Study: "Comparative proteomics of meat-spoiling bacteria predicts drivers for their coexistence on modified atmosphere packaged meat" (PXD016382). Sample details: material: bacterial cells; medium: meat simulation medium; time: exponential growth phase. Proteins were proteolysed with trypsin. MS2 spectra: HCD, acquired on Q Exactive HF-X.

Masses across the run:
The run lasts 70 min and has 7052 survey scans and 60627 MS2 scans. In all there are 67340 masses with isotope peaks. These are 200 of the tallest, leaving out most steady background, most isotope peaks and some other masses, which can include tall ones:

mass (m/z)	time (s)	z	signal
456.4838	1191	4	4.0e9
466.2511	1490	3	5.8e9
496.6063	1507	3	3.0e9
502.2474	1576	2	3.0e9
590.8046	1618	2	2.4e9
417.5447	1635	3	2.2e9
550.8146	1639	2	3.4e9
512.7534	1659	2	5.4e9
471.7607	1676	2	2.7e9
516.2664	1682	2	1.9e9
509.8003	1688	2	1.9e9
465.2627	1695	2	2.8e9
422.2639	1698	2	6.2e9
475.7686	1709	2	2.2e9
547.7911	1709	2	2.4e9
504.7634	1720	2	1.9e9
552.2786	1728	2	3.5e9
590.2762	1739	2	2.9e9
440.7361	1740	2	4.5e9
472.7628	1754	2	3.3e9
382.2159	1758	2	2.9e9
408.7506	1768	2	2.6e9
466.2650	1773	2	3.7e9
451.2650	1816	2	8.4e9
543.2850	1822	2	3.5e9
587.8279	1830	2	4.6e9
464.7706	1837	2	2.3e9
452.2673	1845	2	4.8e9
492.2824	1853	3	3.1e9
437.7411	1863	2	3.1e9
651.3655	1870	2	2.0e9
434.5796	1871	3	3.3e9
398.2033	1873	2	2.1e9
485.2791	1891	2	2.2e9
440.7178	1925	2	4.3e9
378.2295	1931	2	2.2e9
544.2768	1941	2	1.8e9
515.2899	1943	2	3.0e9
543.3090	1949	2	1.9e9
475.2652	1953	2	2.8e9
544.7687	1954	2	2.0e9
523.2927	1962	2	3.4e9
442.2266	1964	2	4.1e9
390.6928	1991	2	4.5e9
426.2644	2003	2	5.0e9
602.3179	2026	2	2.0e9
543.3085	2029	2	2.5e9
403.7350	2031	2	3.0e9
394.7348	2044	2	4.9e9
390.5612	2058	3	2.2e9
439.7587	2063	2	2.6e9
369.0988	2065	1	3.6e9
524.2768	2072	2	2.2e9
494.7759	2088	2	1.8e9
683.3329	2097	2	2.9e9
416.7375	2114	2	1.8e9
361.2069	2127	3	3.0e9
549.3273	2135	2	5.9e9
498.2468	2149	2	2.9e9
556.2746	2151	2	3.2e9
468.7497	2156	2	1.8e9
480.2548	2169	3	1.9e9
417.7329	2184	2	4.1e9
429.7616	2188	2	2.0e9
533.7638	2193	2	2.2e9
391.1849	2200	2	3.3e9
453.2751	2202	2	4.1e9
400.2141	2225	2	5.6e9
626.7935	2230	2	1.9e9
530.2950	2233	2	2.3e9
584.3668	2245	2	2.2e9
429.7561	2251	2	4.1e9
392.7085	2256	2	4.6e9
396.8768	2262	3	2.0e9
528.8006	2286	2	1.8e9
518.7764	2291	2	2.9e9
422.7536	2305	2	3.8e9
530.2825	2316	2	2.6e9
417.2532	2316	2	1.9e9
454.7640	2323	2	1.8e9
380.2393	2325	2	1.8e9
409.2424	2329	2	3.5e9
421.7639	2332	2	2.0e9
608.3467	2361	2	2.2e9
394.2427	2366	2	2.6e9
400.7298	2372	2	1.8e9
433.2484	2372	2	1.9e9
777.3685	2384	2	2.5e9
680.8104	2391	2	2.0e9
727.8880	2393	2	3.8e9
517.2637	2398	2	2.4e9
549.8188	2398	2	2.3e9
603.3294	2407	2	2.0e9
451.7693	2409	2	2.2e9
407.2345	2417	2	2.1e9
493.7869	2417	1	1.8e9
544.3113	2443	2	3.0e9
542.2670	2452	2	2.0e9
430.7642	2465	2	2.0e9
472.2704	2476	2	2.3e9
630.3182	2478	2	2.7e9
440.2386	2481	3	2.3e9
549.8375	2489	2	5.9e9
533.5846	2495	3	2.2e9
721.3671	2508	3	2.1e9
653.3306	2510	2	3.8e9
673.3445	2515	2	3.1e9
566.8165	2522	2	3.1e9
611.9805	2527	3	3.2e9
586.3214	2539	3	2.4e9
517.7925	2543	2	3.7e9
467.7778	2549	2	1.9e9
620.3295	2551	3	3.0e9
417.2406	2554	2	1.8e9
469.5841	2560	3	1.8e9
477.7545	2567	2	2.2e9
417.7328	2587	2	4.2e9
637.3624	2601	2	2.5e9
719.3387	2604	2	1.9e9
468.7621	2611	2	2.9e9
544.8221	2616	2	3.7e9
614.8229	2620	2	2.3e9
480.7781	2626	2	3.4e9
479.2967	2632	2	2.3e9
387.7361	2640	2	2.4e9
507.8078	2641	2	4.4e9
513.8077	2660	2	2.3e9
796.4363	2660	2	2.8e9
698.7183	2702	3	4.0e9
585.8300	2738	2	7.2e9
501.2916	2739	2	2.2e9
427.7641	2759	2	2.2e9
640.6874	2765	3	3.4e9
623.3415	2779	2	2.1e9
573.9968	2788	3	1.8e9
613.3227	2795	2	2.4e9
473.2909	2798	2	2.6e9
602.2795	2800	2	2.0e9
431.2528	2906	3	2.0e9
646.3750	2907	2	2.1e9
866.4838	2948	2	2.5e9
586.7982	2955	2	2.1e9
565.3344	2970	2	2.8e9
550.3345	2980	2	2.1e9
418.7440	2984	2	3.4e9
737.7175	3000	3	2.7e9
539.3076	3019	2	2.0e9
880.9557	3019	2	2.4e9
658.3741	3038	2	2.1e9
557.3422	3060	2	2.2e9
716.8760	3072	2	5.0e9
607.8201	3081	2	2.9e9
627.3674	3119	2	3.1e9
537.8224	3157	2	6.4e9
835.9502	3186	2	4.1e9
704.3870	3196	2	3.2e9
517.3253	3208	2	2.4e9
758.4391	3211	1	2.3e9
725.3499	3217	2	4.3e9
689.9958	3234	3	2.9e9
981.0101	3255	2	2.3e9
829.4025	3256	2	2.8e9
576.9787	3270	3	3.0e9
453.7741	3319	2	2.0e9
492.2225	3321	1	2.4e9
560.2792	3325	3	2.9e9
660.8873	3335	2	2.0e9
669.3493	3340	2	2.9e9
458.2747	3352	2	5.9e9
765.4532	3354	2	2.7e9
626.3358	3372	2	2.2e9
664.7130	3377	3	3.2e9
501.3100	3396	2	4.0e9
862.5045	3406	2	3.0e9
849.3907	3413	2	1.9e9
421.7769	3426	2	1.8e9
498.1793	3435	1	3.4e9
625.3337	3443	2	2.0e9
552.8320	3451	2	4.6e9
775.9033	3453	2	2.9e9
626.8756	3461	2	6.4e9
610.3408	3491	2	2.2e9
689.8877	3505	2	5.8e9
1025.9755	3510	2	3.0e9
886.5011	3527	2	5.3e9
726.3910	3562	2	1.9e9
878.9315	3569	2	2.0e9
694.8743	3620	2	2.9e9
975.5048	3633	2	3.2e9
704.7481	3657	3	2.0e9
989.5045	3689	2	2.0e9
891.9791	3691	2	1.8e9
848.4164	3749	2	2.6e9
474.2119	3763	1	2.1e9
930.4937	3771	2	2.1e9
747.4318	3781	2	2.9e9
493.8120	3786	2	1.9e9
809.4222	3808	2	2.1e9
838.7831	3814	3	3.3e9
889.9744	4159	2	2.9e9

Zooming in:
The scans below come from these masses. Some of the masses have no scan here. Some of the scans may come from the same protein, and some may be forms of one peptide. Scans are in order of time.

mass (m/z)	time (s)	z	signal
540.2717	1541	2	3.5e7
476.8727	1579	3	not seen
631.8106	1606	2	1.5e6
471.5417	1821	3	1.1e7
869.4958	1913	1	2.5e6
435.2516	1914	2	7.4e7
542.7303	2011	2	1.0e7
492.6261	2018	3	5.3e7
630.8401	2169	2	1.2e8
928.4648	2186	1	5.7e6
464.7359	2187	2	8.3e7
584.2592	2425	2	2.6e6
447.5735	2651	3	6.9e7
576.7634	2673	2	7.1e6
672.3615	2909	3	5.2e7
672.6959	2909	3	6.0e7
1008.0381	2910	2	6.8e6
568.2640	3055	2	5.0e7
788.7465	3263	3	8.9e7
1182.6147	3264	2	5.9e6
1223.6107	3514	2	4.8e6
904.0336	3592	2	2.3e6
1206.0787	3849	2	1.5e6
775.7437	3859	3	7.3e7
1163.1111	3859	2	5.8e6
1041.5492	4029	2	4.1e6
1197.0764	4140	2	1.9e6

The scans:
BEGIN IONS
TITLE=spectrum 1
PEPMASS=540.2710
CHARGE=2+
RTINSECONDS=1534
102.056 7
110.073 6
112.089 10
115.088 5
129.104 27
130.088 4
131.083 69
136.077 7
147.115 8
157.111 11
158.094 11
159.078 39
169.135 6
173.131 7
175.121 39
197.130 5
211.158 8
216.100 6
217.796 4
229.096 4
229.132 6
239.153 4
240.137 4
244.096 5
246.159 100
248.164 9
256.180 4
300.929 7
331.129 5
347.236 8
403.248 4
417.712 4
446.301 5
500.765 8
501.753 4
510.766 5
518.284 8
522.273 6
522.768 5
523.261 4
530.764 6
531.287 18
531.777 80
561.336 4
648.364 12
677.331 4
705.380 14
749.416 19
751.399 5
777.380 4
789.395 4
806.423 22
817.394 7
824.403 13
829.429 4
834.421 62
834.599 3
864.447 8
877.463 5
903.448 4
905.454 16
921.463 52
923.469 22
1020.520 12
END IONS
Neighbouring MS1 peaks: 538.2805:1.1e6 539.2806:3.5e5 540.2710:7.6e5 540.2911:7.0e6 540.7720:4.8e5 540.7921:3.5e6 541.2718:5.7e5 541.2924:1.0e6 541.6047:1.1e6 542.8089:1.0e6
Ions assigned: {"y1-18": 129.104, "y1-17": 130.088, "a2": 131.083, "y1": 147.115, "b2": 159.078, "b3": 216.100, "internal-AGD": 244.096, "y2": 248.164, "b4": 331.129, "y3": 347.236, "y4": 446.301, "y5": 561.336, "y6": 648.364, "y7": 749.416, "y8": 864.447, "y9-18": 903.448, "y9": 921.463}
Possible identities:
- SAGDTSDVVTK: 99%
Source protein: Histidine--tRNA ligase (hisS, A0ABS7V4L8)

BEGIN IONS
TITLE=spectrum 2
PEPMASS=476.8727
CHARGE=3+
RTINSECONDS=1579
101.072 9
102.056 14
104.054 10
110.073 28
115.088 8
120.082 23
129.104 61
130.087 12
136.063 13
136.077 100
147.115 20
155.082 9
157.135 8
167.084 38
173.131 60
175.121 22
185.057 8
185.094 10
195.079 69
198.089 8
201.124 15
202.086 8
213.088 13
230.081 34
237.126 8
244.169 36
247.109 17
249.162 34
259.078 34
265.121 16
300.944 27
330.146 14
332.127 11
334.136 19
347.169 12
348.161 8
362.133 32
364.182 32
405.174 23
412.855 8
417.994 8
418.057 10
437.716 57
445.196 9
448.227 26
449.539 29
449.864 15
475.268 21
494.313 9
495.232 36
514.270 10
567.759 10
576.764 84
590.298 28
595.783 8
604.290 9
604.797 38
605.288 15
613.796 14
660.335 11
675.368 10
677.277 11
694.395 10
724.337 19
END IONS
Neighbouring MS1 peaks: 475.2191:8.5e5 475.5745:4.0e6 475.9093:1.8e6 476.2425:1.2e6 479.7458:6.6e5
Ions assigned: {"a1": 102.056, "imm. M": 104.054, "imm. H": 110.073, "imm. F": 120.082, "imm. Y": 136.077, "y1": 175.121, "b2-64": 213.088, "b2-18": 259.078, "y3-17": 330.146, "y3": 347.169, "y6^2": 364.182, "y7^2": 437.716, "y4": 475.268, "y8^2": 495.232, "y9-18^2": 567.759, "y9^2": 576.764, "y5": 590.298}
Possible identities:
- EM[Oxidation]YDFHDKGDR: 99%
Source protein: Histidine--tRNA ligase (hisS, A0ABS7V4L8)

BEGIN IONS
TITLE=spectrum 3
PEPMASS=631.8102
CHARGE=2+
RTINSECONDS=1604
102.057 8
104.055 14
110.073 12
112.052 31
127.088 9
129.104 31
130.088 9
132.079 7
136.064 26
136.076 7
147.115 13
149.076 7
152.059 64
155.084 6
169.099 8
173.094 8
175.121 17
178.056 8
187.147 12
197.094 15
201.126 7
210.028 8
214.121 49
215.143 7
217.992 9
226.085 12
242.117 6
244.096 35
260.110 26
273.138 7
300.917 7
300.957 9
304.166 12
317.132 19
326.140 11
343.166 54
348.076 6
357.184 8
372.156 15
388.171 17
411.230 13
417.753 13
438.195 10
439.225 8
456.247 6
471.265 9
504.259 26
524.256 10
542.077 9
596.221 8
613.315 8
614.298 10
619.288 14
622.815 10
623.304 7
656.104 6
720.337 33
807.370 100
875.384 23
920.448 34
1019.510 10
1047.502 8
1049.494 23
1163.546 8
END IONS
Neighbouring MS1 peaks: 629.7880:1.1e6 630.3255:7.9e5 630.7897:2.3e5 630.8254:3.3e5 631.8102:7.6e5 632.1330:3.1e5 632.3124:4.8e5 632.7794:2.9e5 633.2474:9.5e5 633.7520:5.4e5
Ions assigned: {"imm. E": 102.057, "y1": 175.121, "b2-17": 197.094, "b2": 214.121, "b3-17": 326.140, "b3": 343.166, "internal-NEL": 357.184, "b4-17": 439.225, "b4": 456.247, "y4": 504.259, "y5": 619.288, "y6": 720.337, "y7": 807.370, "y8": 920.448, "y9": 1049.494, "y10": 1163.546}
Possible identities:
- VNELSTDSQNR: 99%
Source protein: Histidine--tRNA ligase (hisS, A0ABS7V4L8)

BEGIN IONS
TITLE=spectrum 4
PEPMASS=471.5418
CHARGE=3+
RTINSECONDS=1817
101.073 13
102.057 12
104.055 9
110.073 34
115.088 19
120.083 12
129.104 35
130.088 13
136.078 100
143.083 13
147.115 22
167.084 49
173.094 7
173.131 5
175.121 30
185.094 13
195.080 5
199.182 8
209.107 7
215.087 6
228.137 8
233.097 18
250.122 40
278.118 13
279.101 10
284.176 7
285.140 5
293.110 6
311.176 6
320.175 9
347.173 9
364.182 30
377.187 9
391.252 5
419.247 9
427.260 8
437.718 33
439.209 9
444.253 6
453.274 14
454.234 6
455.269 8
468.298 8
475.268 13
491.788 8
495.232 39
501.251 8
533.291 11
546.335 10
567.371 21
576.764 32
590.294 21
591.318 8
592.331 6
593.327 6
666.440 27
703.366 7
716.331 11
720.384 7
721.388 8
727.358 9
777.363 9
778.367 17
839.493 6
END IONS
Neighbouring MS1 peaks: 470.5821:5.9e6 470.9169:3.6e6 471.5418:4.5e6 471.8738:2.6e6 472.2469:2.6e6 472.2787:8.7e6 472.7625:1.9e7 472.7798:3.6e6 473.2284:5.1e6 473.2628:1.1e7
Compared with scan 2, the neutral mass is about 15.99 Da lighter. Shared peaks include scan 2's y1, y3, y4, y5, y6^2, y7^2, y8^2 and y9^2.
Ions assigned: {"a1": 102.057, "imm. M": 104.055, "imm. H": 110.073, "imm. F": 120.083, "imm. Y": 136.078, "y1": 175.121, "a2": 233.097, "internal-YD": 279.101, "internal-FH": 285.140, "y3": 347.173, "y6^2": 364.182, "y7^2": 437.718, "y4": 475.268, "y8^2": 495.232, "y9^2": 576.764, "y5": 590.294, "y6": 727.358}
Possible identities:
- EMYDFHDKGDR: 99%
Source protein: Histidine--tRNA ligase (hisS, A0ABS7V4L8)
Another precursor seems to contribute: NYVVIAHK (2+), giving y1 147.115, b2 278.118, y2 284.176, b3 377.187, y4 468.298, y5 567.371, y6 666.440

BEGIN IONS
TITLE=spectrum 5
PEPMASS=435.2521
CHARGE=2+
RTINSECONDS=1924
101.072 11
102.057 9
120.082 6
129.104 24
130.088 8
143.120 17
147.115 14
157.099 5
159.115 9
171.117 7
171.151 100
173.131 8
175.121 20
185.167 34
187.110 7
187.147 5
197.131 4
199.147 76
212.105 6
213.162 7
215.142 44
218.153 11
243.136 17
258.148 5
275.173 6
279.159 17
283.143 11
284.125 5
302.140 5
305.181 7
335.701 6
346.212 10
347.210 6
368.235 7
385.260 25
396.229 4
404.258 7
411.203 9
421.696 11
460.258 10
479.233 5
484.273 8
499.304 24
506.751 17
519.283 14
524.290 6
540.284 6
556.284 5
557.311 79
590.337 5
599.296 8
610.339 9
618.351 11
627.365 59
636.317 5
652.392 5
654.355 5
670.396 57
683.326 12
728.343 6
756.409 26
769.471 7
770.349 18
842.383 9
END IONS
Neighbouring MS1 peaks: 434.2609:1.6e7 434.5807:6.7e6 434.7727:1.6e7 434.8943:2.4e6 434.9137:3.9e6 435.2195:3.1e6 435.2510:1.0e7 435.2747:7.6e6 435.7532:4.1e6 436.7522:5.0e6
Ions assigned: {"imm. Q": 101.072, "imm. E": 102.057, "y1": 175.121, "a2": 215.142, "b2": 243.136, "y3-17": 368.235, "y3": 385.260, "y4": 499.304, "y5-17": 610.339, "y5": 627.365, "y6": 756.409}
Possible identities:
- LEQNPLR: 99%
Source protein: Histidine--tRNA ligase (hisS, A0ABS7V4L8)

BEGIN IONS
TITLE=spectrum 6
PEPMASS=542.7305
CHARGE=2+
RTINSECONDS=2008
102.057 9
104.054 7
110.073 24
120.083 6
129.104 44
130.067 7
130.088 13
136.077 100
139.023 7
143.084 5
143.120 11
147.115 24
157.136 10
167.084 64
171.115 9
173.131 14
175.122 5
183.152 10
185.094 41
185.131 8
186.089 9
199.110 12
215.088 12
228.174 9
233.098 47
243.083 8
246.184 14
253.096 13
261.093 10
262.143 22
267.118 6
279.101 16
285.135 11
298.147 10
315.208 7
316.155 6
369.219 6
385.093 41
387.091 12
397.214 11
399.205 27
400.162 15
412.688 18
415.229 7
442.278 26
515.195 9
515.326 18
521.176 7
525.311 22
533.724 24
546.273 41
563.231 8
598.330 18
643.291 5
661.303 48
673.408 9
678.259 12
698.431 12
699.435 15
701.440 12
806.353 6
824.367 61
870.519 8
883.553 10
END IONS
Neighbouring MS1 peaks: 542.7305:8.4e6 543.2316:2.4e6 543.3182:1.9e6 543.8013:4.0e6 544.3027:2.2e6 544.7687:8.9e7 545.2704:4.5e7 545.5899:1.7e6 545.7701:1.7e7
Against scan 4, this peptide measures about 328.16 Da lighter. Shifted by that mass, divided by the ion's charge: that scan's y4 to 147.115 (y1 here), y5 to 262.143 (y2 here), y6 to 399.205 (y3 here), y9^2 to 412.688 (y6^2 here).
Ions assigned: {"a1": 102.057, "imm. M": 104.054, "imm. H": 110.073, "imm. F": 120.083, "y1-18": 129.104, "y1-17": 130.088, "imm. Y": 136.077, "y1": 147.115, "a2": 233.098, "b2-18": 243.083, "internal-HD": 253.096, "b2": 261.093, "y2": 262.143, "internal-YD": 279.101, "y3": 399.205, "y6^2": 412.688, "internal-DFHD": 515.195, "b4-18": 521.176, "prec-18^2": 533.724, "y4": 546.273, "internal-YDFH": 563.231, "y5-18": 643.291, "y5": 661.303, "y6-18": 806.353, "y6": 824.367}
Possible identities:
- EMYDFHDK: 99%
Source protein: Histidine--tRNA ligase (hisS, A0ABS7V4L8)

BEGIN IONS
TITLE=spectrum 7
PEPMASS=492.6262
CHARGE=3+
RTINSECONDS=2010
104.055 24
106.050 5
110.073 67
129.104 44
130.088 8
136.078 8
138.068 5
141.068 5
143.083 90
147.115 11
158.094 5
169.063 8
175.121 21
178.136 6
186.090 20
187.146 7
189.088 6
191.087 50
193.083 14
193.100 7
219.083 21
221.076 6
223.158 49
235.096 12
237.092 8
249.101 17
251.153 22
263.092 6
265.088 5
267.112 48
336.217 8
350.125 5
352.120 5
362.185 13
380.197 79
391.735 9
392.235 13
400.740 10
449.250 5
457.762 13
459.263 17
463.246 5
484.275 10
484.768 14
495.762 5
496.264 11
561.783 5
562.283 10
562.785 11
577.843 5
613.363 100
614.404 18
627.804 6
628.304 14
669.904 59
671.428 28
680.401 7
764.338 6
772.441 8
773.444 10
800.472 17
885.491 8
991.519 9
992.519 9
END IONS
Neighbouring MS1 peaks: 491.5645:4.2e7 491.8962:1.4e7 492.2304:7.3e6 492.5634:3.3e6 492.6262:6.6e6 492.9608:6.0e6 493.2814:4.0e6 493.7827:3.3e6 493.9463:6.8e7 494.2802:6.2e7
Ions assigned: {"imm. H": 110.073, "y1-17": 158.094, "y1": 175.121, "a2": 223.158, "b2": 251.153, "y11^2": 577.843, "y12^2": 613.363, "y13^2": 669.904, "y9": 885.491}
Possible identities:
- HIALRPEGTAGVVR: 90%
Source protein: Histidine--tRNA ligase (hisS, A0ABS7V4L8)

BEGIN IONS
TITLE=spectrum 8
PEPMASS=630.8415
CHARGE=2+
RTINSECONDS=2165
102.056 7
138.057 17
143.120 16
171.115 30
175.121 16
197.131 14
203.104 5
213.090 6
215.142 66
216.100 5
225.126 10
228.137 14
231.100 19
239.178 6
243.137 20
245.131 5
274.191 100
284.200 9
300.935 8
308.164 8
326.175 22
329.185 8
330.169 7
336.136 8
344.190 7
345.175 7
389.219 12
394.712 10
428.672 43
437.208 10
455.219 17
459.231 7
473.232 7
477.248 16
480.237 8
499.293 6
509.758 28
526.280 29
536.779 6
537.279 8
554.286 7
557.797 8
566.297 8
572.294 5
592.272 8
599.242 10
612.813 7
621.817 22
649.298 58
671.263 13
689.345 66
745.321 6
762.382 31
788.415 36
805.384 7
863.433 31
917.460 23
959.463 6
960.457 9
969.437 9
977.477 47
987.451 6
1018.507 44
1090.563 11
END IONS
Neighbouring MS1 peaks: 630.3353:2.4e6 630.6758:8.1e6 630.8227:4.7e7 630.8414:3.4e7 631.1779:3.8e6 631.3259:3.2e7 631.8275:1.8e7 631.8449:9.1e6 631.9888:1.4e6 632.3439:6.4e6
Ions assigned: {"a2": 143.120, "b2": 171.115, "y1": 175.121, "b3": 284.200, "internal-INT": 329.185, "y4": 477.248, "y9-18^2": 480.237, "b5": 499.293, "y10-18^2": 536.779, "y11-18^2": 572.294, "y5": 592.272, "y6": 649.298, "y7": 762.382, "y8": 863.433, "y9-18": 959.463, "y9-17": 960.457, "y9": 977.477, "y10": 1090.563}
Possible identities:
- VAINTLGDQSSR: 99%
Source protein: Histidine--tRNA ligase (hisS, A0ABS7V4L8)
Another precursor seems to contribute: ELTEVYHDVR (2+), giving b2 243.137, y2 274.191, y3 389.219, b4 473.232, y4 526.280, y5 689.345, y6 788.415, y7 917.460, b8 987.451, y8 1018.507

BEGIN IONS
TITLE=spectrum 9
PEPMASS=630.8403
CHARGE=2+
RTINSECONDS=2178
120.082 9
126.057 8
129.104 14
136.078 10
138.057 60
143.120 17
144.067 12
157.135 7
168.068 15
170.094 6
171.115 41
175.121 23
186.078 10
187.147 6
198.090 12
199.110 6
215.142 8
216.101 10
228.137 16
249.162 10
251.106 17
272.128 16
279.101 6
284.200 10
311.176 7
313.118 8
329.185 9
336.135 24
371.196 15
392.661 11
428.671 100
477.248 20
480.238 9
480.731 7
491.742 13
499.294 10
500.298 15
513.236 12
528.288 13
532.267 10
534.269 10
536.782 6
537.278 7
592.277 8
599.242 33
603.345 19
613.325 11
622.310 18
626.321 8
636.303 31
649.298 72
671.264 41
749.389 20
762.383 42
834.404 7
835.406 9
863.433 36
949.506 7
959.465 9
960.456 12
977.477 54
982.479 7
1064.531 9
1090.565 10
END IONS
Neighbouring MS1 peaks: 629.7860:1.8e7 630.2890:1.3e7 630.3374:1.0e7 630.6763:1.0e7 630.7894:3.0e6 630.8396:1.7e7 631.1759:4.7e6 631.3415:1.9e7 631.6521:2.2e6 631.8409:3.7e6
Same precursor as scan 8 and at about the same time. Recurring here: scan 8's y1, y4, y5, y6, y7, y8, y9 and y10.
Ions assigned: {"a2": 143.120, "b2": 171.115, "y1": 175.121, "b3": 284.200, "internal-INT-18": 311.176, "internal-INT": 329.185, "y4": 477.248, "y9-18^2": 480.238, "y9-17^2": 480.731, "b5": 499.294, "y10-18^2": 536.782, "y5": 592.277, "y6": 649.298, "y7": 762.383, "y8": 863.433, "y9-18": 959.465, "y9-17": 960.456, "y9": 977.477, "y10": 1090.565}
Possible identities:
- VAINTLGDQSSR: 99%
Source protein: Histidine--tRNA ligase (hisS, A0ABS7V4L8)

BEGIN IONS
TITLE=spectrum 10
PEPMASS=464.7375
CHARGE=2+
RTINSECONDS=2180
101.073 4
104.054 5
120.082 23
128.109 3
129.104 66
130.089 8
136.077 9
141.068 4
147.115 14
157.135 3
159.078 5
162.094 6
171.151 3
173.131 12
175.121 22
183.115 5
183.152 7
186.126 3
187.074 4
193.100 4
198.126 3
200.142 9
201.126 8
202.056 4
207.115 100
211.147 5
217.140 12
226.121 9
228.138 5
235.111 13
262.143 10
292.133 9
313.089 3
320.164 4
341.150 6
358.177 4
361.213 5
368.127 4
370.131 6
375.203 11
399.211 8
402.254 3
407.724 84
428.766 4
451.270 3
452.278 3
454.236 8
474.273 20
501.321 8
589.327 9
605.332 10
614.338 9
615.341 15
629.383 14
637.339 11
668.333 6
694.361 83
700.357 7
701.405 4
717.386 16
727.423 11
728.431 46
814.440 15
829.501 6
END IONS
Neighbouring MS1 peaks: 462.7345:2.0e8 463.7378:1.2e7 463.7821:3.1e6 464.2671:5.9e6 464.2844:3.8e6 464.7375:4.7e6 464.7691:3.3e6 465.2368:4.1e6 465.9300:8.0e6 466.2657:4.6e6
Ions assigned: {"imm. F": 120.082, "imm. Y": 136.077, "y1": 175.121, "a2": 207.115, "b2": 235.111, "b3": 292.133, "internal-GYV": 320.164, "y3-17": 358.177, "y3": 375.203, "y4": 474.273, "y5": 637.339, "y6": 694.361}
Possible identities:
- SFGYVAER: 99%
Source protein: Histidine--tRNA ligase (hisS, A0ABS7V4L8)
Another precursor seems to contribute: VTVQVQVR (2+), giving b2 201.126, y3 402.254, y4 501.321, y5 629.383, y7 829.501

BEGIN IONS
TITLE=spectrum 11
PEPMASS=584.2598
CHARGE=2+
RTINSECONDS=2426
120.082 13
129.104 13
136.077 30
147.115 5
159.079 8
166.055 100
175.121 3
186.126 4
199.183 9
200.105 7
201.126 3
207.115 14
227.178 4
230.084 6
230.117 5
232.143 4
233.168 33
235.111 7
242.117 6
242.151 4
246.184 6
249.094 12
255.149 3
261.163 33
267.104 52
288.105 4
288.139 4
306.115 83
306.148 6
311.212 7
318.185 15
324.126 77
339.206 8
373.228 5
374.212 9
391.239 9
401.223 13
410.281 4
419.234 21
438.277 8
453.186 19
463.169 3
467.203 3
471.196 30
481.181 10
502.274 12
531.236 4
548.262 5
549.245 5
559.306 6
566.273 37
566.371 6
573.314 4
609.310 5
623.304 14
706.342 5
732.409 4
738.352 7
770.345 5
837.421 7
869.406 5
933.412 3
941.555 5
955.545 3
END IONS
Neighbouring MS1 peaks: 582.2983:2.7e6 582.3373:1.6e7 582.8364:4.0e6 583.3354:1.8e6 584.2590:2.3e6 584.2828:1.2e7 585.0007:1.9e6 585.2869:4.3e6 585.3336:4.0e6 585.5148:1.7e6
Ions assigned: {"imm. F": 120.082, "imm. Y": 136.077, "y1": 175.121, "a2": 207.115, "b2": 235.111, "y7^2": 467.203, "y4-17": 549.245, "y5-64": 559.306, "y4": 566.273, "y5": 623.304, "y6-64": 706.342, "y6": 770.345, "y7-64": 869.406, "y7": 933.412}
Possible identities:
- AYYM[Oxidation]GPM[Oxidation]FR: 99%
Source protein: Histidine--tRNA ligase (hisS, A0ABS7V4L8)
Another precursor seems to contribute: AAGMVEYVDGR (2+), giving b3 200.105, y2 232.143, y5 609.310, y6 738.352, y7 837.421

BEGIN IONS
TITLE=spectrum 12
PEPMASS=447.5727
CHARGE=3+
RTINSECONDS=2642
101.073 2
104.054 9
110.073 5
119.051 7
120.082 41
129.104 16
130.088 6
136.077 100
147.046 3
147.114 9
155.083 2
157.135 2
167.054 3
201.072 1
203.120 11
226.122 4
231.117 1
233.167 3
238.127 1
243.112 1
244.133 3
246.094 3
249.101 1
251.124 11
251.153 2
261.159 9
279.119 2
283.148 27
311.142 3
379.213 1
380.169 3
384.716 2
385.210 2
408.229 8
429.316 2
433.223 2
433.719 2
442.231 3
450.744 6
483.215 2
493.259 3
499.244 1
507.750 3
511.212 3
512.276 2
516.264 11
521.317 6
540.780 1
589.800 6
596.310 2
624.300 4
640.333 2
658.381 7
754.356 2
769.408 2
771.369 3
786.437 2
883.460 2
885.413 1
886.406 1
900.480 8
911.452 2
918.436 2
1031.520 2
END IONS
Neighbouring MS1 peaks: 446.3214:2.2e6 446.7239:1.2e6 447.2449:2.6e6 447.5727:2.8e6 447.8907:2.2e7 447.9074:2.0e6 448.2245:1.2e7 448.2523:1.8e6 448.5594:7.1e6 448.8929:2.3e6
Ions assigned: {"imm. F": 120.082, "y1-18": 129.104, "y1-17": 130.088, "imm. Y": 136.077, "y1": 147.114, "internal-GP": 155.083, "a2": 233.167, "b2": 261.159, "b9-17^2": 507.750, "b9^2": 516.264, "y9^2": 540.780, "b9": 1031.520}
Possible identities:
- LFGPEFDKPYK: 75%
Source protein: Histidine--tRNA ligase (hisS, A0ABS7V4L8), if the peptide is right

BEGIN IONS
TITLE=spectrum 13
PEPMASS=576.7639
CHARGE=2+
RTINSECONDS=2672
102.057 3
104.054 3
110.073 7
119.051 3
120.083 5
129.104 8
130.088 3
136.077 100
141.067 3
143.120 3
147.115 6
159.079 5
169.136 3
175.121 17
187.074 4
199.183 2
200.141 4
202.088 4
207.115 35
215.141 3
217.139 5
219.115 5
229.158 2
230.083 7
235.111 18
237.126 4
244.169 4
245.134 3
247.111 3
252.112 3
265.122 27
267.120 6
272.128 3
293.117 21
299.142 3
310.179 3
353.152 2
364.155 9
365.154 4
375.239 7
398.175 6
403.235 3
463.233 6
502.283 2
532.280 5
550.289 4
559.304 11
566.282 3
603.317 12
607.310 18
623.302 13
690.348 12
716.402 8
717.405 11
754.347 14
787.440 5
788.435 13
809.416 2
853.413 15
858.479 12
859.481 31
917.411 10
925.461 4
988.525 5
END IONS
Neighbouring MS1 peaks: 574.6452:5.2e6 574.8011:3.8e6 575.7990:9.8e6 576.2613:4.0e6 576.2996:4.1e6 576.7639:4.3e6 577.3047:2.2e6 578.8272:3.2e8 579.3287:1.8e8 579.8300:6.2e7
Ions assigned: {"imm. M": 104.054, "imm. F": 120.083, "imm. Y": 136.077, "y1": 175.121, "a2": 207.115, "b2": 235.111, "b3": 398.175, "y4-18": 532.280, "y4": 550.289, "y5": 607.310, "y6-64": 690.348, "y6": 754.347, "y7-64": 853.413, "y7": 917.411}
Possible identities:
- AYYM[Oxidation]GPMFR picked at isotope +1: 60%
- AYYMGPM[Oxidation]FR picked at isotope +1: 40%
Localization is not certain.
Source protein: Histidine--tRNA ligase (hisS, A0ABS7V4L8)

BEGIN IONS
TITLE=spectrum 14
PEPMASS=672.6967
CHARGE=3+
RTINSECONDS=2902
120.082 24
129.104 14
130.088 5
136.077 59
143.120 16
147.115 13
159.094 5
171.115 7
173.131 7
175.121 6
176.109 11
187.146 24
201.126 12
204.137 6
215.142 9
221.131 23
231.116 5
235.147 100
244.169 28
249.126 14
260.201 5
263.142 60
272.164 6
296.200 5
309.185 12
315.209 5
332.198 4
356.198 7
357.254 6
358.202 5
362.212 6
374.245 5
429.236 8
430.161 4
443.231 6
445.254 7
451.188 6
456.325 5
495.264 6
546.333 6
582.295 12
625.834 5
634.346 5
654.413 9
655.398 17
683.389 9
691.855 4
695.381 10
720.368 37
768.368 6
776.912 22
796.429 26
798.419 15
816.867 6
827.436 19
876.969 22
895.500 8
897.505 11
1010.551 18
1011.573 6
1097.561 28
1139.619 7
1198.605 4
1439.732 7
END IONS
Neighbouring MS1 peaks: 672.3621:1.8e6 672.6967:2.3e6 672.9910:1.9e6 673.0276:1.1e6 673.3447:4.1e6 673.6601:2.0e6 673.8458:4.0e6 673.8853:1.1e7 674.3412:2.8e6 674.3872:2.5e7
Ions assigned: {"y1-18": 129.104, "y1-17": 130.088, "imm. Y": 136.077, "internal-IG-28": 143.120, "y1": 147.115, "internal-IG": 171.115, "internal-VT-28": 173.131, "internal-TI-28": 187.146, "internal-VT": 201.126, "internal-TI": 215.142, "a2": 235.147, "y2": 260.201, "b2": 263.142, "internal-TIG": 272.164, "b3": 362.212, "y3": 374.245, "internal-GDQE": 430.161, "b4-18": 445.254, "y5": 546.333, "y11-17^2": 625.834, "y11^2": 634.346, "y6": 683.389, "y12^2": 691.855, "y13^2": 720.368, "y14^2": 776.912, "y7": 798.419, "y15^2": 827.436, "y16^2": 876.969, "y10": 1139.619, "y13": 1439.732}
Possible identities:
- YVVTIGDQELVDHTANIK picked at isotope +1: 99%
Source protein: Histidine--tRNA ligase (hisS, A0ABS7V4L8)

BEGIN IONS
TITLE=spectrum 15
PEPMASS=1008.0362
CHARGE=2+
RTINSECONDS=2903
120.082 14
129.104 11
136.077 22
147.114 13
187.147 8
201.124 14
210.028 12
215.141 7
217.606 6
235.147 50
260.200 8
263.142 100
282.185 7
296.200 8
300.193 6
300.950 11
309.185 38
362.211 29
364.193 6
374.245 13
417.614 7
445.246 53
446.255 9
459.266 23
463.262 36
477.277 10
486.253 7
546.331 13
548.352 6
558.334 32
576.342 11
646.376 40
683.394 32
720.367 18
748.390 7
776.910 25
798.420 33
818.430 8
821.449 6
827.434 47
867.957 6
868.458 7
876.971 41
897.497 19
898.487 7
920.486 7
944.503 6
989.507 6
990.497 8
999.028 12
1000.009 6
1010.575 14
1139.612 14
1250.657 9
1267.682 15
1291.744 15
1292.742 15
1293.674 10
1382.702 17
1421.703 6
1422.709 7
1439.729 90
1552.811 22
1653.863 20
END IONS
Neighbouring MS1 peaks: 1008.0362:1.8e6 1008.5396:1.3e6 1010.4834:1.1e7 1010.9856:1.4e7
Ions assigned: {"y1-18": 129.104, "imm. Y": 136.077, "y1": 147.114, "internal-TI-28": 187.147, "internal-VT": 201.124, "internal-TI": 215.141, "a2": 235.147, "y2": 260.200, "b2": 263.142, "internal-VVT-18": 282.185, "internal-VVT": 300.193, "b3": 362.211, "y3": 374.245, "b4-18": 445.246, "b4": 463.262, "y5": 546.331, "a5": 548.352, "b5-18": 558.334, "b5": 576.342, "y6": 683.394, "y13^2": 720.367, "b7": 748.390, "y14^2": 776.910, "y7": 798.420, "y15-18^2": 818.430, "y15^2": 827.434, "y16-18^2": 867.957, "y16-17^2": 868.458, "y16^2": 876.971, "y8": 897.497, "prec-18^2": 999.028, "y9": 1010.575, "y10": 1139.612, "y11-17": 1250.657, "y11": 1267.682, "y12": 1382.702, "y13-17": 1422.709, "y13": 1439.729, "y14": 1552.811, "y15": 1653.863}
Possible identities:
- YVVTIGDQELVDHTANIK: 99%
Source protein: Histidine--tRNA ligase (hisS, A0ABS7V4L8)

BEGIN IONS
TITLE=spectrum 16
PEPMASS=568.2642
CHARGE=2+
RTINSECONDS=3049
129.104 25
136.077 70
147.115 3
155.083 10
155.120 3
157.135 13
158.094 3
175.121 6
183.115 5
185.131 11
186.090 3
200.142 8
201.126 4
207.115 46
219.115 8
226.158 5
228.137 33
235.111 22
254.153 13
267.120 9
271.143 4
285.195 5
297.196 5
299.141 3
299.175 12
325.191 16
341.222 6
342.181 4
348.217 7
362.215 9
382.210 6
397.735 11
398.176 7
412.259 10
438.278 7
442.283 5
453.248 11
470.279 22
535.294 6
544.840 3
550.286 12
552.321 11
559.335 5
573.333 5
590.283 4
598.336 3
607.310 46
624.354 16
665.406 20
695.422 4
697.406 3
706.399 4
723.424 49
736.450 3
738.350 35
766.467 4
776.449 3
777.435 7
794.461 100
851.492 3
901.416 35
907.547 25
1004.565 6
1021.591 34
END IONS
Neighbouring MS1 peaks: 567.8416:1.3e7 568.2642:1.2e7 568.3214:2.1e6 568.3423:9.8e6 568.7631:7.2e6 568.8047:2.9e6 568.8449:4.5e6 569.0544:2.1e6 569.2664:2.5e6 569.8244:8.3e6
Compared with scan 11, this peptide measures about 31.99 Da lighter. Recurring here: scan 11's b2 and y1. Shifted by that mass: scan 11's y6 to 738.350, y7 to 901.416.
Ions assigned: {"imm. Y": 136.077, "y1-17": 158.094, "y1": 175.121, "a2": 207.115, "b2": 235.111, "b3": 398.176, "y4": 550.286, "y5-17": 590.283, "y5": 607.310, "y6": 738.350, "y7": 901.416}
Possible identities:
- AYYMGPMFR: 99%
Source protein: Histidine--tRNA ligase (hisS, A0ABS7V4L8)

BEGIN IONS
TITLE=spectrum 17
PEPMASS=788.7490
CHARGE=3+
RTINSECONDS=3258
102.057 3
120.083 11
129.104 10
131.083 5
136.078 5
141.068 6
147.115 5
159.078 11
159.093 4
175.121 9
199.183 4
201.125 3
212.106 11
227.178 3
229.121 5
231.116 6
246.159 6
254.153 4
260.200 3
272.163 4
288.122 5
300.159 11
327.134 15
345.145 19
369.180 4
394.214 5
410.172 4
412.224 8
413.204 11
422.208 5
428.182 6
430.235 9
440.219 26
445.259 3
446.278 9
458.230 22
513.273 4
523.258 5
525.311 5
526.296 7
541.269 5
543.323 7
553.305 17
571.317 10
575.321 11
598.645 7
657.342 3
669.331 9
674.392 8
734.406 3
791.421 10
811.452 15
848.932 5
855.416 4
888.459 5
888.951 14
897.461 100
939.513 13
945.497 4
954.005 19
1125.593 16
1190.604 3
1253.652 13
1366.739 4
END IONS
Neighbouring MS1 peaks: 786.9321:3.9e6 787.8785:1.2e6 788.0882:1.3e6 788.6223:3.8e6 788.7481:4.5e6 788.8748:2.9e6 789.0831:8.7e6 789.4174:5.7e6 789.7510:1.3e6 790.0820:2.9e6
Ions assigned: {"imm. E": 102.057, "a2": 131.083, "b2-18": 141.068, "b2": 159.078, "imm. W": 159.093, "y1": 175.121, "internal-LL-28": 199.183, "internal-SI": 201.125, "b3-18": 212.106, "internal-LL": 227.178, "internal-DL": 229.121, "y2": 246.159, "internal-SIA-18": 254.153, "internal-SIA": 272.163, "internal-TAD": 288.122, "internal-ADL": 300.159, "b4-18": 327.134, "b4": 345.145, "internal-PDNT": 428.182, "a5": 430.235, "b5-18": 440.219, "y4": 446.278, "b5": 458.230, "internal-PDNTL": 541.269, "a6": 543.323, "b6-18": 553.305, "b6": 571.317, "y5": 575.321, "internal-PDNTLQ": 669.331, "y6": 674.392, "y13^2": 791.421, "y7": 811.452, "y14^2": 848.932, "y15-18^2": 888.459, "y15-17^2": 888.951, "y15^2": 897.461, "y8": 939.513, "y16-17^2": 945.497, "y16^2": 954.005, "y9": 1125.593, "y10": 1253.652, "y11": 1366.739}
Possible identities:
- GTADLLPDNTLQWQHVESIAR: 99%
Source protein: Histidine--tRNA ligase (hisS, A0ABS7V4L8)

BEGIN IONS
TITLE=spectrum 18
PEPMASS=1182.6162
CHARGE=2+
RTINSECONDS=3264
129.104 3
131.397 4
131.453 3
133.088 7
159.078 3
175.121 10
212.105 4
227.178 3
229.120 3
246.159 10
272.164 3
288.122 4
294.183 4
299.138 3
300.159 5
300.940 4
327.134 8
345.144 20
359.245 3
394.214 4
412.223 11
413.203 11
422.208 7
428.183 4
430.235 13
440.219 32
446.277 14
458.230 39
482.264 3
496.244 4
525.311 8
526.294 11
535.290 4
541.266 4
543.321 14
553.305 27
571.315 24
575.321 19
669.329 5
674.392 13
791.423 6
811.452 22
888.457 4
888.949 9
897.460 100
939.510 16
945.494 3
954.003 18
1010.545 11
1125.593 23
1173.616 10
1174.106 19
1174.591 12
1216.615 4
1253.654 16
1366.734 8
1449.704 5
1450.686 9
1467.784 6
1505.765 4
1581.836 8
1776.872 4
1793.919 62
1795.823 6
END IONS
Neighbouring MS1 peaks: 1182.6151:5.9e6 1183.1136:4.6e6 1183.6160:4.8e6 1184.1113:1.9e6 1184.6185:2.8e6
Same neutral mass as scan 17, in a different charge state and at about the same time. The peaks in common include scan 17's y7, y8, y9, y10, y11, y13^2, y15^2 and y16^2.
Ions assigned: {"b2": 159.078, "y1": 175.121, "b3-18": 212.105, "internal-LL": 227.178, "internal-DL": 229.120, "y2": 246.159, "internal-SIA": 272.164, "internal-TAD": 288.122, "internal-ADL": 300.159, "b4-18": 327.134, "b4": 345.144, "y3": 359.245, "internal-PDNT": 428.183, "a5": 430.235, "b5-18": 440.219, "y4": 446.277, "b5": 458.230, "internal-PDNTL": 541.266, "a6": 543.321, "b6-18": 553.305, "b6": 571.315, "y5": 575.321, "internal-PDNTLQ": 669.329, "y6": 674.392, "y13^2": 791.423, "y7": 811.452, "y15-18^2": 888.457, "y15-17^2": 888.949, "y15^2": 897.460, "y8": 939.510, "y16-17^2": 945.494, "y16^2": 954.003, "y17^2": 1010.545, "y9": 1125.593, "prec-18^2": 1173.616, "prec-17^2": 1174.106, "y10": 1253.654, "y11": 1366.734, "y12": 1467.784, "y13": 1581.836, "y15-17": 1776.872, "y15": 1793.919}
Possible identities:
- GTADLLPDNTLQWQHVESIAR: 99%
Source protein: Histidine--tRNA ligase (hisS, A0ABS7V4L8)

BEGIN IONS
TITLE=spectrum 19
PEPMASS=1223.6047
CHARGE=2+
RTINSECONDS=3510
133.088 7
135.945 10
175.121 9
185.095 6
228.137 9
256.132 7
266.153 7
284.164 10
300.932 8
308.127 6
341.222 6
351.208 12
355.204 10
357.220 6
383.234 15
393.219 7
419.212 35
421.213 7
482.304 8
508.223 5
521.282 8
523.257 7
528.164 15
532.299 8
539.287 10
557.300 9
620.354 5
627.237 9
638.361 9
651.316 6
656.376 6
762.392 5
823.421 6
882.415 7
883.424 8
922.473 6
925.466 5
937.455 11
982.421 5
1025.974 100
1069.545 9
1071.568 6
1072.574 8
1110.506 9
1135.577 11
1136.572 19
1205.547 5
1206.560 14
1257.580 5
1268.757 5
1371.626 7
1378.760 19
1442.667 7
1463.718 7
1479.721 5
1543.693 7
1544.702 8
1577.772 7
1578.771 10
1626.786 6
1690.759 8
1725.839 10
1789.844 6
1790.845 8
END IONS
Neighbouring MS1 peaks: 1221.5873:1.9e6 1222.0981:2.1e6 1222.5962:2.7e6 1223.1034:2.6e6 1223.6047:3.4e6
Ions assigned: {"y1": 175.121, "b2-18": 185.095, "b3-18": 256.132, "internal-PSV-18": 266.153, "internal-PSV": 284.164, "internal-APSV": 355.204, "internal-PSVV": 383.234, "y3": 419.212, "internal-PSVVV": 482.304, "y4": 532.299, "b6-18": 539.287, "b6": 557.300, "b7-18": 638.361, "b7": 656.376, "y6": 823.421, "y9": 1110.506, "y10": 1257.580, "y11": 1371.626, "y12": 1442.667, "y13": 1543.693, "y13 iso1": 1544.702, "y14": 1690.759, "y15-64": 1725.839, "y15": 1789.844, "y15 iso1": 1790.845}
Possible identities:
- TTAPSVVVFTANFGDDYQLPM[Oxidation]R picked at isotope +1: 90%
Source protein: a variant or close relative of Maltose epimerase (KIJ07_03305, A0ABS7V249)

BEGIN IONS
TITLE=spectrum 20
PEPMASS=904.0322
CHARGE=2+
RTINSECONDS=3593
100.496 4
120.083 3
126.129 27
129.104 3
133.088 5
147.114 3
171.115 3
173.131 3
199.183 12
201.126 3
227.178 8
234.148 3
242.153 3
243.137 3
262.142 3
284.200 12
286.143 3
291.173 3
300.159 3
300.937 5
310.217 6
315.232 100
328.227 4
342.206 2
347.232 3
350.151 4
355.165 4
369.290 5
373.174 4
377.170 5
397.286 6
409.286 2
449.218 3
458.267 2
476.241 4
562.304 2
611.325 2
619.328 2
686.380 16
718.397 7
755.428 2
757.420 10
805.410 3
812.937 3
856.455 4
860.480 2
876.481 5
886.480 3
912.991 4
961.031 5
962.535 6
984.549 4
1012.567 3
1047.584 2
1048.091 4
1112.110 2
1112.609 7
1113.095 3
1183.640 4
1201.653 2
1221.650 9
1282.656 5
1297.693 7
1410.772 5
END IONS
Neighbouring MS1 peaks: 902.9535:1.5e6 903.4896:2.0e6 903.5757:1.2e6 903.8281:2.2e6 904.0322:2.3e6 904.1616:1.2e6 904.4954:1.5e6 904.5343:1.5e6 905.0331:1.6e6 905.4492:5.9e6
Ions assigned: {"y1-18": 129.104, "y1": 147.114, "a2": 199.183, "b2": 227.178, "y2": 262.142, "b3": 284.200, "internal-PIV": 310.217, "a4": 369.290, "y3": 377.170, "b4": 397.286, "y4": 476.241, "y6": 686.380, "y7": 757.420, "y9": 984.549, "y10": 1112.609, "y11": 1183.640, "y12": 1297.693, "y13": 1410.772}
Possible identities:
- LIGLLNAQNIAPIVDDK: 99%
Source protein: Histidine--tRNA ligase (hisS, A0ABS7V4L8)

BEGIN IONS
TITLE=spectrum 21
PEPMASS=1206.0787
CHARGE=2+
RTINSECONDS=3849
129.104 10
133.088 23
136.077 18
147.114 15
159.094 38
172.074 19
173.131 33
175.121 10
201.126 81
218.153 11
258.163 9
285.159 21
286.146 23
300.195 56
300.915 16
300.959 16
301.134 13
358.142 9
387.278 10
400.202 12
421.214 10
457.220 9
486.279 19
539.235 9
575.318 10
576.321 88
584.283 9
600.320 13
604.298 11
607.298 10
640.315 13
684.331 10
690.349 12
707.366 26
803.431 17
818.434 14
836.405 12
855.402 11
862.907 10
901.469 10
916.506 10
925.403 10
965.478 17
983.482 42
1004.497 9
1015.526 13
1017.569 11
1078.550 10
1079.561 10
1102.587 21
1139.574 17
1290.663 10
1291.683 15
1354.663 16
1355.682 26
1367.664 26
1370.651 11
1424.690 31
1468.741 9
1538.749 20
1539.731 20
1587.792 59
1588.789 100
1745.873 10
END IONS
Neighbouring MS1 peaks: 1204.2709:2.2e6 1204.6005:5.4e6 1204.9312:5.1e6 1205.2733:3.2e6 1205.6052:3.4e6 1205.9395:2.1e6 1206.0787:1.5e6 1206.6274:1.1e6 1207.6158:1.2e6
Ions assigned: {"y1-18": 129.104, "imm. Y": 136.077, "y1": 147.114, "b3": 286.146, "y5": 604.298, "y7": 818.434, "y8-64": 901.469, "y8": 965.478, "y9": 1078.550, "y9 iso1": 1079.561, "y11-64": 1290.663, "y11": 1354.663}
Possible identities:
- GLDYYNDTIFEIM[Oxidation]TLDDNLK picked at isotope +2: 55%
- GLDYYNDTIFEIM[Oxidation]TIDDNLK picked at isotope +2: 25%
- GLDYYN[Deamidated]DTIFEIM[Oxidation]TLDDNLK picked at isotope +1: 5%
Source protein: Histidine--tRNA ligase (hisS, A0ABS7V4L8)

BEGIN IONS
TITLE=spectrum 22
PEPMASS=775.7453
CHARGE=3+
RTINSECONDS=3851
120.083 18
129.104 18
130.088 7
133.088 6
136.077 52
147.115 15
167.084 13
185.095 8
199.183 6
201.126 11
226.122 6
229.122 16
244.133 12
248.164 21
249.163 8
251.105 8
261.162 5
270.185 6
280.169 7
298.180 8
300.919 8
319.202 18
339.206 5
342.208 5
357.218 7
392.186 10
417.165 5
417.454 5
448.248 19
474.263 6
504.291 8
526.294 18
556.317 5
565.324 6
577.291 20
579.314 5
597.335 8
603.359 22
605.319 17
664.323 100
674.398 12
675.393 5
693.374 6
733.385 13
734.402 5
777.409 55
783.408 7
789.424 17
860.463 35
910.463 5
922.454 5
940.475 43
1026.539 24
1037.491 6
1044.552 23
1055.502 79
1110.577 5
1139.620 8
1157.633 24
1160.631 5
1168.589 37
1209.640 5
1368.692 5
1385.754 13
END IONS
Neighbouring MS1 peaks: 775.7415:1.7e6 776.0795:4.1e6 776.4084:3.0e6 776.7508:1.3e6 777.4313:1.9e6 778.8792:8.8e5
Ions assigned: {"imm. F": 120.083, "y1-18": 129.104, "y1-17": 130.088, "imm. Y": 136.077, "y1": 147.115, "internal-PS-18": 167.084, "internal-PS": 185.095, "internal-SI": 201.126, "b2-18": 226.122, "internal-LD": 229.122, "b2": 244.133, "y2": 248.164, "internal-IF": 261.162, "internal-PSI-18": 280.169, "internal-PSI": 298.180, "y3": 319.202, "b3-18": 339.206, "internal-ILD": 342.208, "b3": 357.218, "internal-LDY": 392.186, "internal-SEEA": 417.165, "y4": 448.248, "b4": 504.291, "internal-PSILD": 526.294, "y5": 577.291, "b5": 603.359, "y6": 664.323, "b6": 674.398, "b13^2": 693.374, "y13^2": 733.385, "y7": 777.409, "b7": 789.424, "b8": 860.463, "y8": 940.475, "b10-18": 1026.539, "y9-18": 1037.491, "b10": 1044.552, "y9": 1055.502, "b11-18": 1139.620, "b11": 1157.633, "y10": 1168.589, "b13": 1385.754}
Possible identities:
- DKIFVADAPSILDYLSEEATK: 99%
Source protein: Histidine--tRNA ligase (hisS, A0ABS7V4L8)

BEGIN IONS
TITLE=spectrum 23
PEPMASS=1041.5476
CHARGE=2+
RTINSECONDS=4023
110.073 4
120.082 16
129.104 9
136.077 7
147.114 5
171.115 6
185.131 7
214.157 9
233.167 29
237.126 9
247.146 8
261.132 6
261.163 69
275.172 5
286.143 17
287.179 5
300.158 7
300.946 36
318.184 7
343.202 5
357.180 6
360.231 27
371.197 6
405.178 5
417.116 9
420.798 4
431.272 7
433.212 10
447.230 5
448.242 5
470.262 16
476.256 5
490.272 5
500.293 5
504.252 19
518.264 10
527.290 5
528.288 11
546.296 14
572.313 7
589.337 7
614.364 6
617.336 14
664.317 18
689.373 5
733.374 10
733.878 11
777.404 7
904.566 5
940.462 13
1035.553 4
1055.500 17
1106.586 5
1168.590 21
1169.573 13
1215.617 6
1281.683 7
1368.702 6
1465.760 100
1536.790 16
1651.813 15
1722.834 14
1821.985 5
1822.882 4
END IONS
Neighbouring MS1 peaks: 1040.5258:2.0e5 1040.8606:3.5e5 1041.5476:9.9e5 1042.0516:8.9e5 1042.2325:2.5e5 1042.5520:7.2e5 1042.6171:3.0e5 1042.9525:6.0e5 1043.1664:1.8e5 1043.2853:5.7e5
Compared with scan 22, this peptide measures about 243.13 Da lighter. The peaks in common include scan 22's y1, y4, y6, y7, y8, y9, y10 and y13^2. Shifted by that mass: scan 22's b4 to 261.163 (b2 here), b5 to 360.231 (b3 here), b6 to 431.272 (b4 here), b7 to 546.296 (b5 here), b8 to 617.336 (b6 here).
Ions assigned: {"imm. F": 120.082, "y1-18": 129.104, "imm. Y": 136.077, "y1": 147.114, "internal-VA": 171.115, "a2": 233.167, "internal-FV": 247.146, "b2": 261.163, "internal-VAD": 286.143, "internal-FVA": 318.184, "internal-VADA": 357.180, "b3": 360.231, "b4": 431.272, "internal-FVAD": 433.212, "y4": 448.242, "b5-18": 528.288, "b5": 546.296, "a6": 589.337, "b6": 617.336, "y6": 664.317, "y13^2": 733.374, "y13^2 iso1": 733.878, "y7": 777.404, "y8": 940.462, "y9": 1055.500, "y10": 1168.590, "y11": 1281.683, "y12": 1368.702, "y13": 1465.760, "y14": 1536.790, "y15": 1651.813, "y16": 1722.834}
Possible identities:
- IFVADAPSILDYLSEEATK: 99%
Source protein: Histidine--tRNA ligase (hisS, A0ABS7V4L8)

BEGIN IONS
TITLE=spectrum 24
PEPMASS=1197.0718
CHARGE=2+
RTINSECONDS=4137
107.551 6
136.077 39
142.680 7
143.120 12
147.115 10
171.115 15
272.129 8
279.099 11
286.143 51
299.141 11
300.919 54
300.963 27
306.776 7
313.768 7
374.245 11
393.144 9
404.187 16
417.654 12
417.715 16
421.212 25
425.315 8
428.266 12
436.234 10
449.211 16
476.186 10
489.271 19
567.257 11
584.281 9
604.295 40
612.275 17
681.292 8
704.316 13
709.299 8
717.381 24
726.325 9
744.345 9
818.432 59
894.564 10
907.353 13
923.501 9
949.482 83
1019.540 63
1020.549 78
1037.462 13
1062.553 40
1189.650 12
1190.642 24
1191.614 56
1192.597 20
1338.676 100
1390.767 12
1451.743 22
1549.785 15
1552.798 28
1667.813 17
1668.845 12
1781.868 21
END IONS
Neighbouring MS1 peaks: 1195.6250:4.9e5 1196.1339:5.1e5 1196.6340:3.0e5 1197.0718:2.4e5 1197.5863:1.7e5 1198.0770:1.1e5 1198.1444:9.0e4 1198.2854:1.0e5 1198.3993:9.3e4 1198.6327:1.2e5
Ions assigned: {"imm. Y": 136.077, "a2": 143.120, "y1": 147.115, "b2": 171.115, "internal-DY": 279.099, "b3": 286.143, "y3": 374.245, "internal-YND": 393.144, "a4": 421.212, "b4": 449.211, "y4": 489.271, "a5": 584.281, "y5": 604.295, "b5": 612.275, "b6-17": 709.299, "y6": 717.381, "b6": 726.325, "y7": 818.432, "y8": 949.482, "b9-18": 1037.462, "y9": 1062.553, "y10": 1191.614, "y11": 1338.676, "y12": 1451.743, "y13": 1552.798, "y14": 1667.813, "y15": 1781.868}
Possible identities:
- GLDYYNDTIFEIMTLDDNLK: 45%
- GLDYYNDTIFEIMTIDDNLK: 45%
These differ only by I and L, which have the same mass.
Source protein: Histidine--tRNA ligase (hisS, A0ABS7V4L8)

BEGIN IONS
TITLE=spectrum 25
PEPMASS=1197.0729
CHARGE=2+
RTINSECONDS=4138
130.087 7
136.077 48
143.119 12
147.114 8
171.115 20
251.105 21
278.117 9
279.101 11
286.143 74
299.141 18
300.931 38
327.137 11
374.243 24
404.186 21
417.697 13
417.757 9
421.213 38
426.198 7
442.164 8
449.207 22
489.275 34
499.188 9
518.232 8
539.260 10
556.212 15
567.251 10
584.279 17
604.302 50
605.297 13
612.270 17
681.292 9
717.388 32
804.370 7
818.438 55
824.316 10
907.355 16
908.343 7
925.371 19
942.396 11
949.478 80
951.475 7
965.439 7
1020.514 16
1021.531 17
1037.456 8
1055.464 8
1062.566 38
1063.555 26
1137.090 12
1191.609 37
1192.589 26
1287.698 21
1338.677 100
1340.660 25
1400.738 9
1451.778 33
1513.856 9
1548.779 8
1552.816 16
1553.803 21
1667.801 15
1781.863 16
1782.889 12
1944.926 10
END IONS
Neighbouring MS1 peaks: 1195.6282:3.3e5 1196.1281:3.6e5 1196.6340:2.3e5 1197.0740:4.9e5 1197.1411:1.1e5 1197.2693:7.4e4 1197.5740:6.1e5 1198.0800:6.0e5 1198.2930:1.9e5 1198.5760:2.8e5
Ions assigned: {"y1-17": 130.087, "imm. Y": 136.077, "a2": 143.119, "y1": 147.114, "b2": 171.115, "internal-DY-28": 251.105, "internal-YN": 278.117, "internal-DY": 279.101, "b3": 286.143, "internal-YY-28": 299.141, "internal-YY": 327.137, "y3": 374.243, "a4": 421.213, "internal-DYY": 442.164, "b4": 449.207, "y4": 489.275, "internal-DYYN": 556.212, "a5": 584.279, "y5": 604.302, "b5": 612.270, "y6": 717.388, "y7": 818.438, "b7-17": 824.316, "b8-17": 925.371, "b8": 942.396, "y8": 949.478, "b9-18": 1037.456, "b9": 1055.464, "y9": 1062.566, "y10": 1191.609, "y11": 1338.677, "y12": 1451.778, "y13": 1552.816, "y15": 1781.863, "y16": 1944.926}
Possible identities:
- GLDYYNDTIFEIMTLDDNLK: 45%
- GLDYYNDTIFEIMTIDDNLK: 45%
These differ only by I and L, which have the same mass.
Source protein: Histidine--tRNA ligase (hisS, A0ABS7V4L8)

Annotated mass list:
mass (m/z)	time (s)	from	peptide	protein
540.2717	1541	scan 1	SAGDTSDVVTK	hisS
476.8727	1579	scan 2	EM[Oxidation]YDFHDKGDR	hisS
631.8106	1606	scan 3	VNELSTDSQNR	hisS
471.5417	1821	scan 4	EMYDFHDKGDR	hisS
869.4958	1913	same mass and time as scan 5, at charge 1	LEQNPLR	hisS
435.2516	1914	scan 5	LEQNPLR	hisS
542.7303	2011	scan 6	EMYDFHDK	hisS
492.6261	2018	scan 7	HIALRPEGTAGVVR	hisS
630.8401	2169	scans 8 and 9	VAINTLGDQSSR	hisS
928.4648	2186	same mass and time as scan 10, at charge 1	SFGYVAER	hisS
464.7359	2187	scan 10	SFGYVAER	hisS
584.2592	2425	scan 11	AYYM[Oxidation]GPM[Oxidation]FR	hisS
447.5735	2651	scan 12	LFGPEFDKPYK (uncertain)	hisS, if the peptide is right
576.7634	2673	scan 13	AYYM[Oxidation]GPMFR picked at isotope +1 (site uncertain)	hisS
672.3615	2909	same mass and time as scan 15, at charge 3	YVVTIGDQELVDHTANIK	hisS
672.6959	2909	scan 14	YVVTIGDQELVDHTANIK picked at isotope +1	hisS
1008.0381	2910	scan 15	YVVTIGDQELVDHTANIK	hisS
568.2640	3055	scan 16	AYYMGPMFR	hisS
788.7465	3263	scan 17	GTADLLPDNTLQWQHVESIAR	hisS
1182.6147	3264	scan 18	GTADLLPDNTLQWQHVESIAR	hisS
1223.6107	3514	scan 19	TTAPSVVVFTANFGDDYQLPM[Oxidation]R picked at isotope +1	a variant or close relative of Maltose epimerase (A0ABS7V249)
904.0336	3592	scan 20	LIGLLNAQNIAPIVDDK	hisS
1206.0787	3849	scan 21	GLDYYNDTIFEIM[Oxidation]TLDDNLK picked at isotope +2 (I or L uncertain)	hisS
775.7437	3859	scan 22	DKIFVADAPSILDYLSEEATK	hisS
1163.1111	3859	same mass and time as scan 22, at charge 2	DKIFVADAPSILDYLSEEATK	hisS
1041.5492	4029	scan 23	IFVADAPSILDYLSEEATK	hisS
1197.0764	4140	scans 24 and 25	GLDYYNDTIFEIMTLDDNLK (I or L uncertain)	hisS

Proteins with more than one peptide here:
- Scans 1, 2, 3, 4, 5, 6, 7, 8, 9, 10, 11, 13, 14, 15, 16, 17, 18, 20, 21, 22, 23, 24 and 25: 15 peptides of Histidine--tRNA ligase (hisS, A0ABS7V4L8). These scans cover residues 11-31, 56-91, 109-117, 166-177, 192-209, 218-238, 263-282, 317-333, 358-365 and 386-403 of its 432 residues. Scan 12 may belong here too.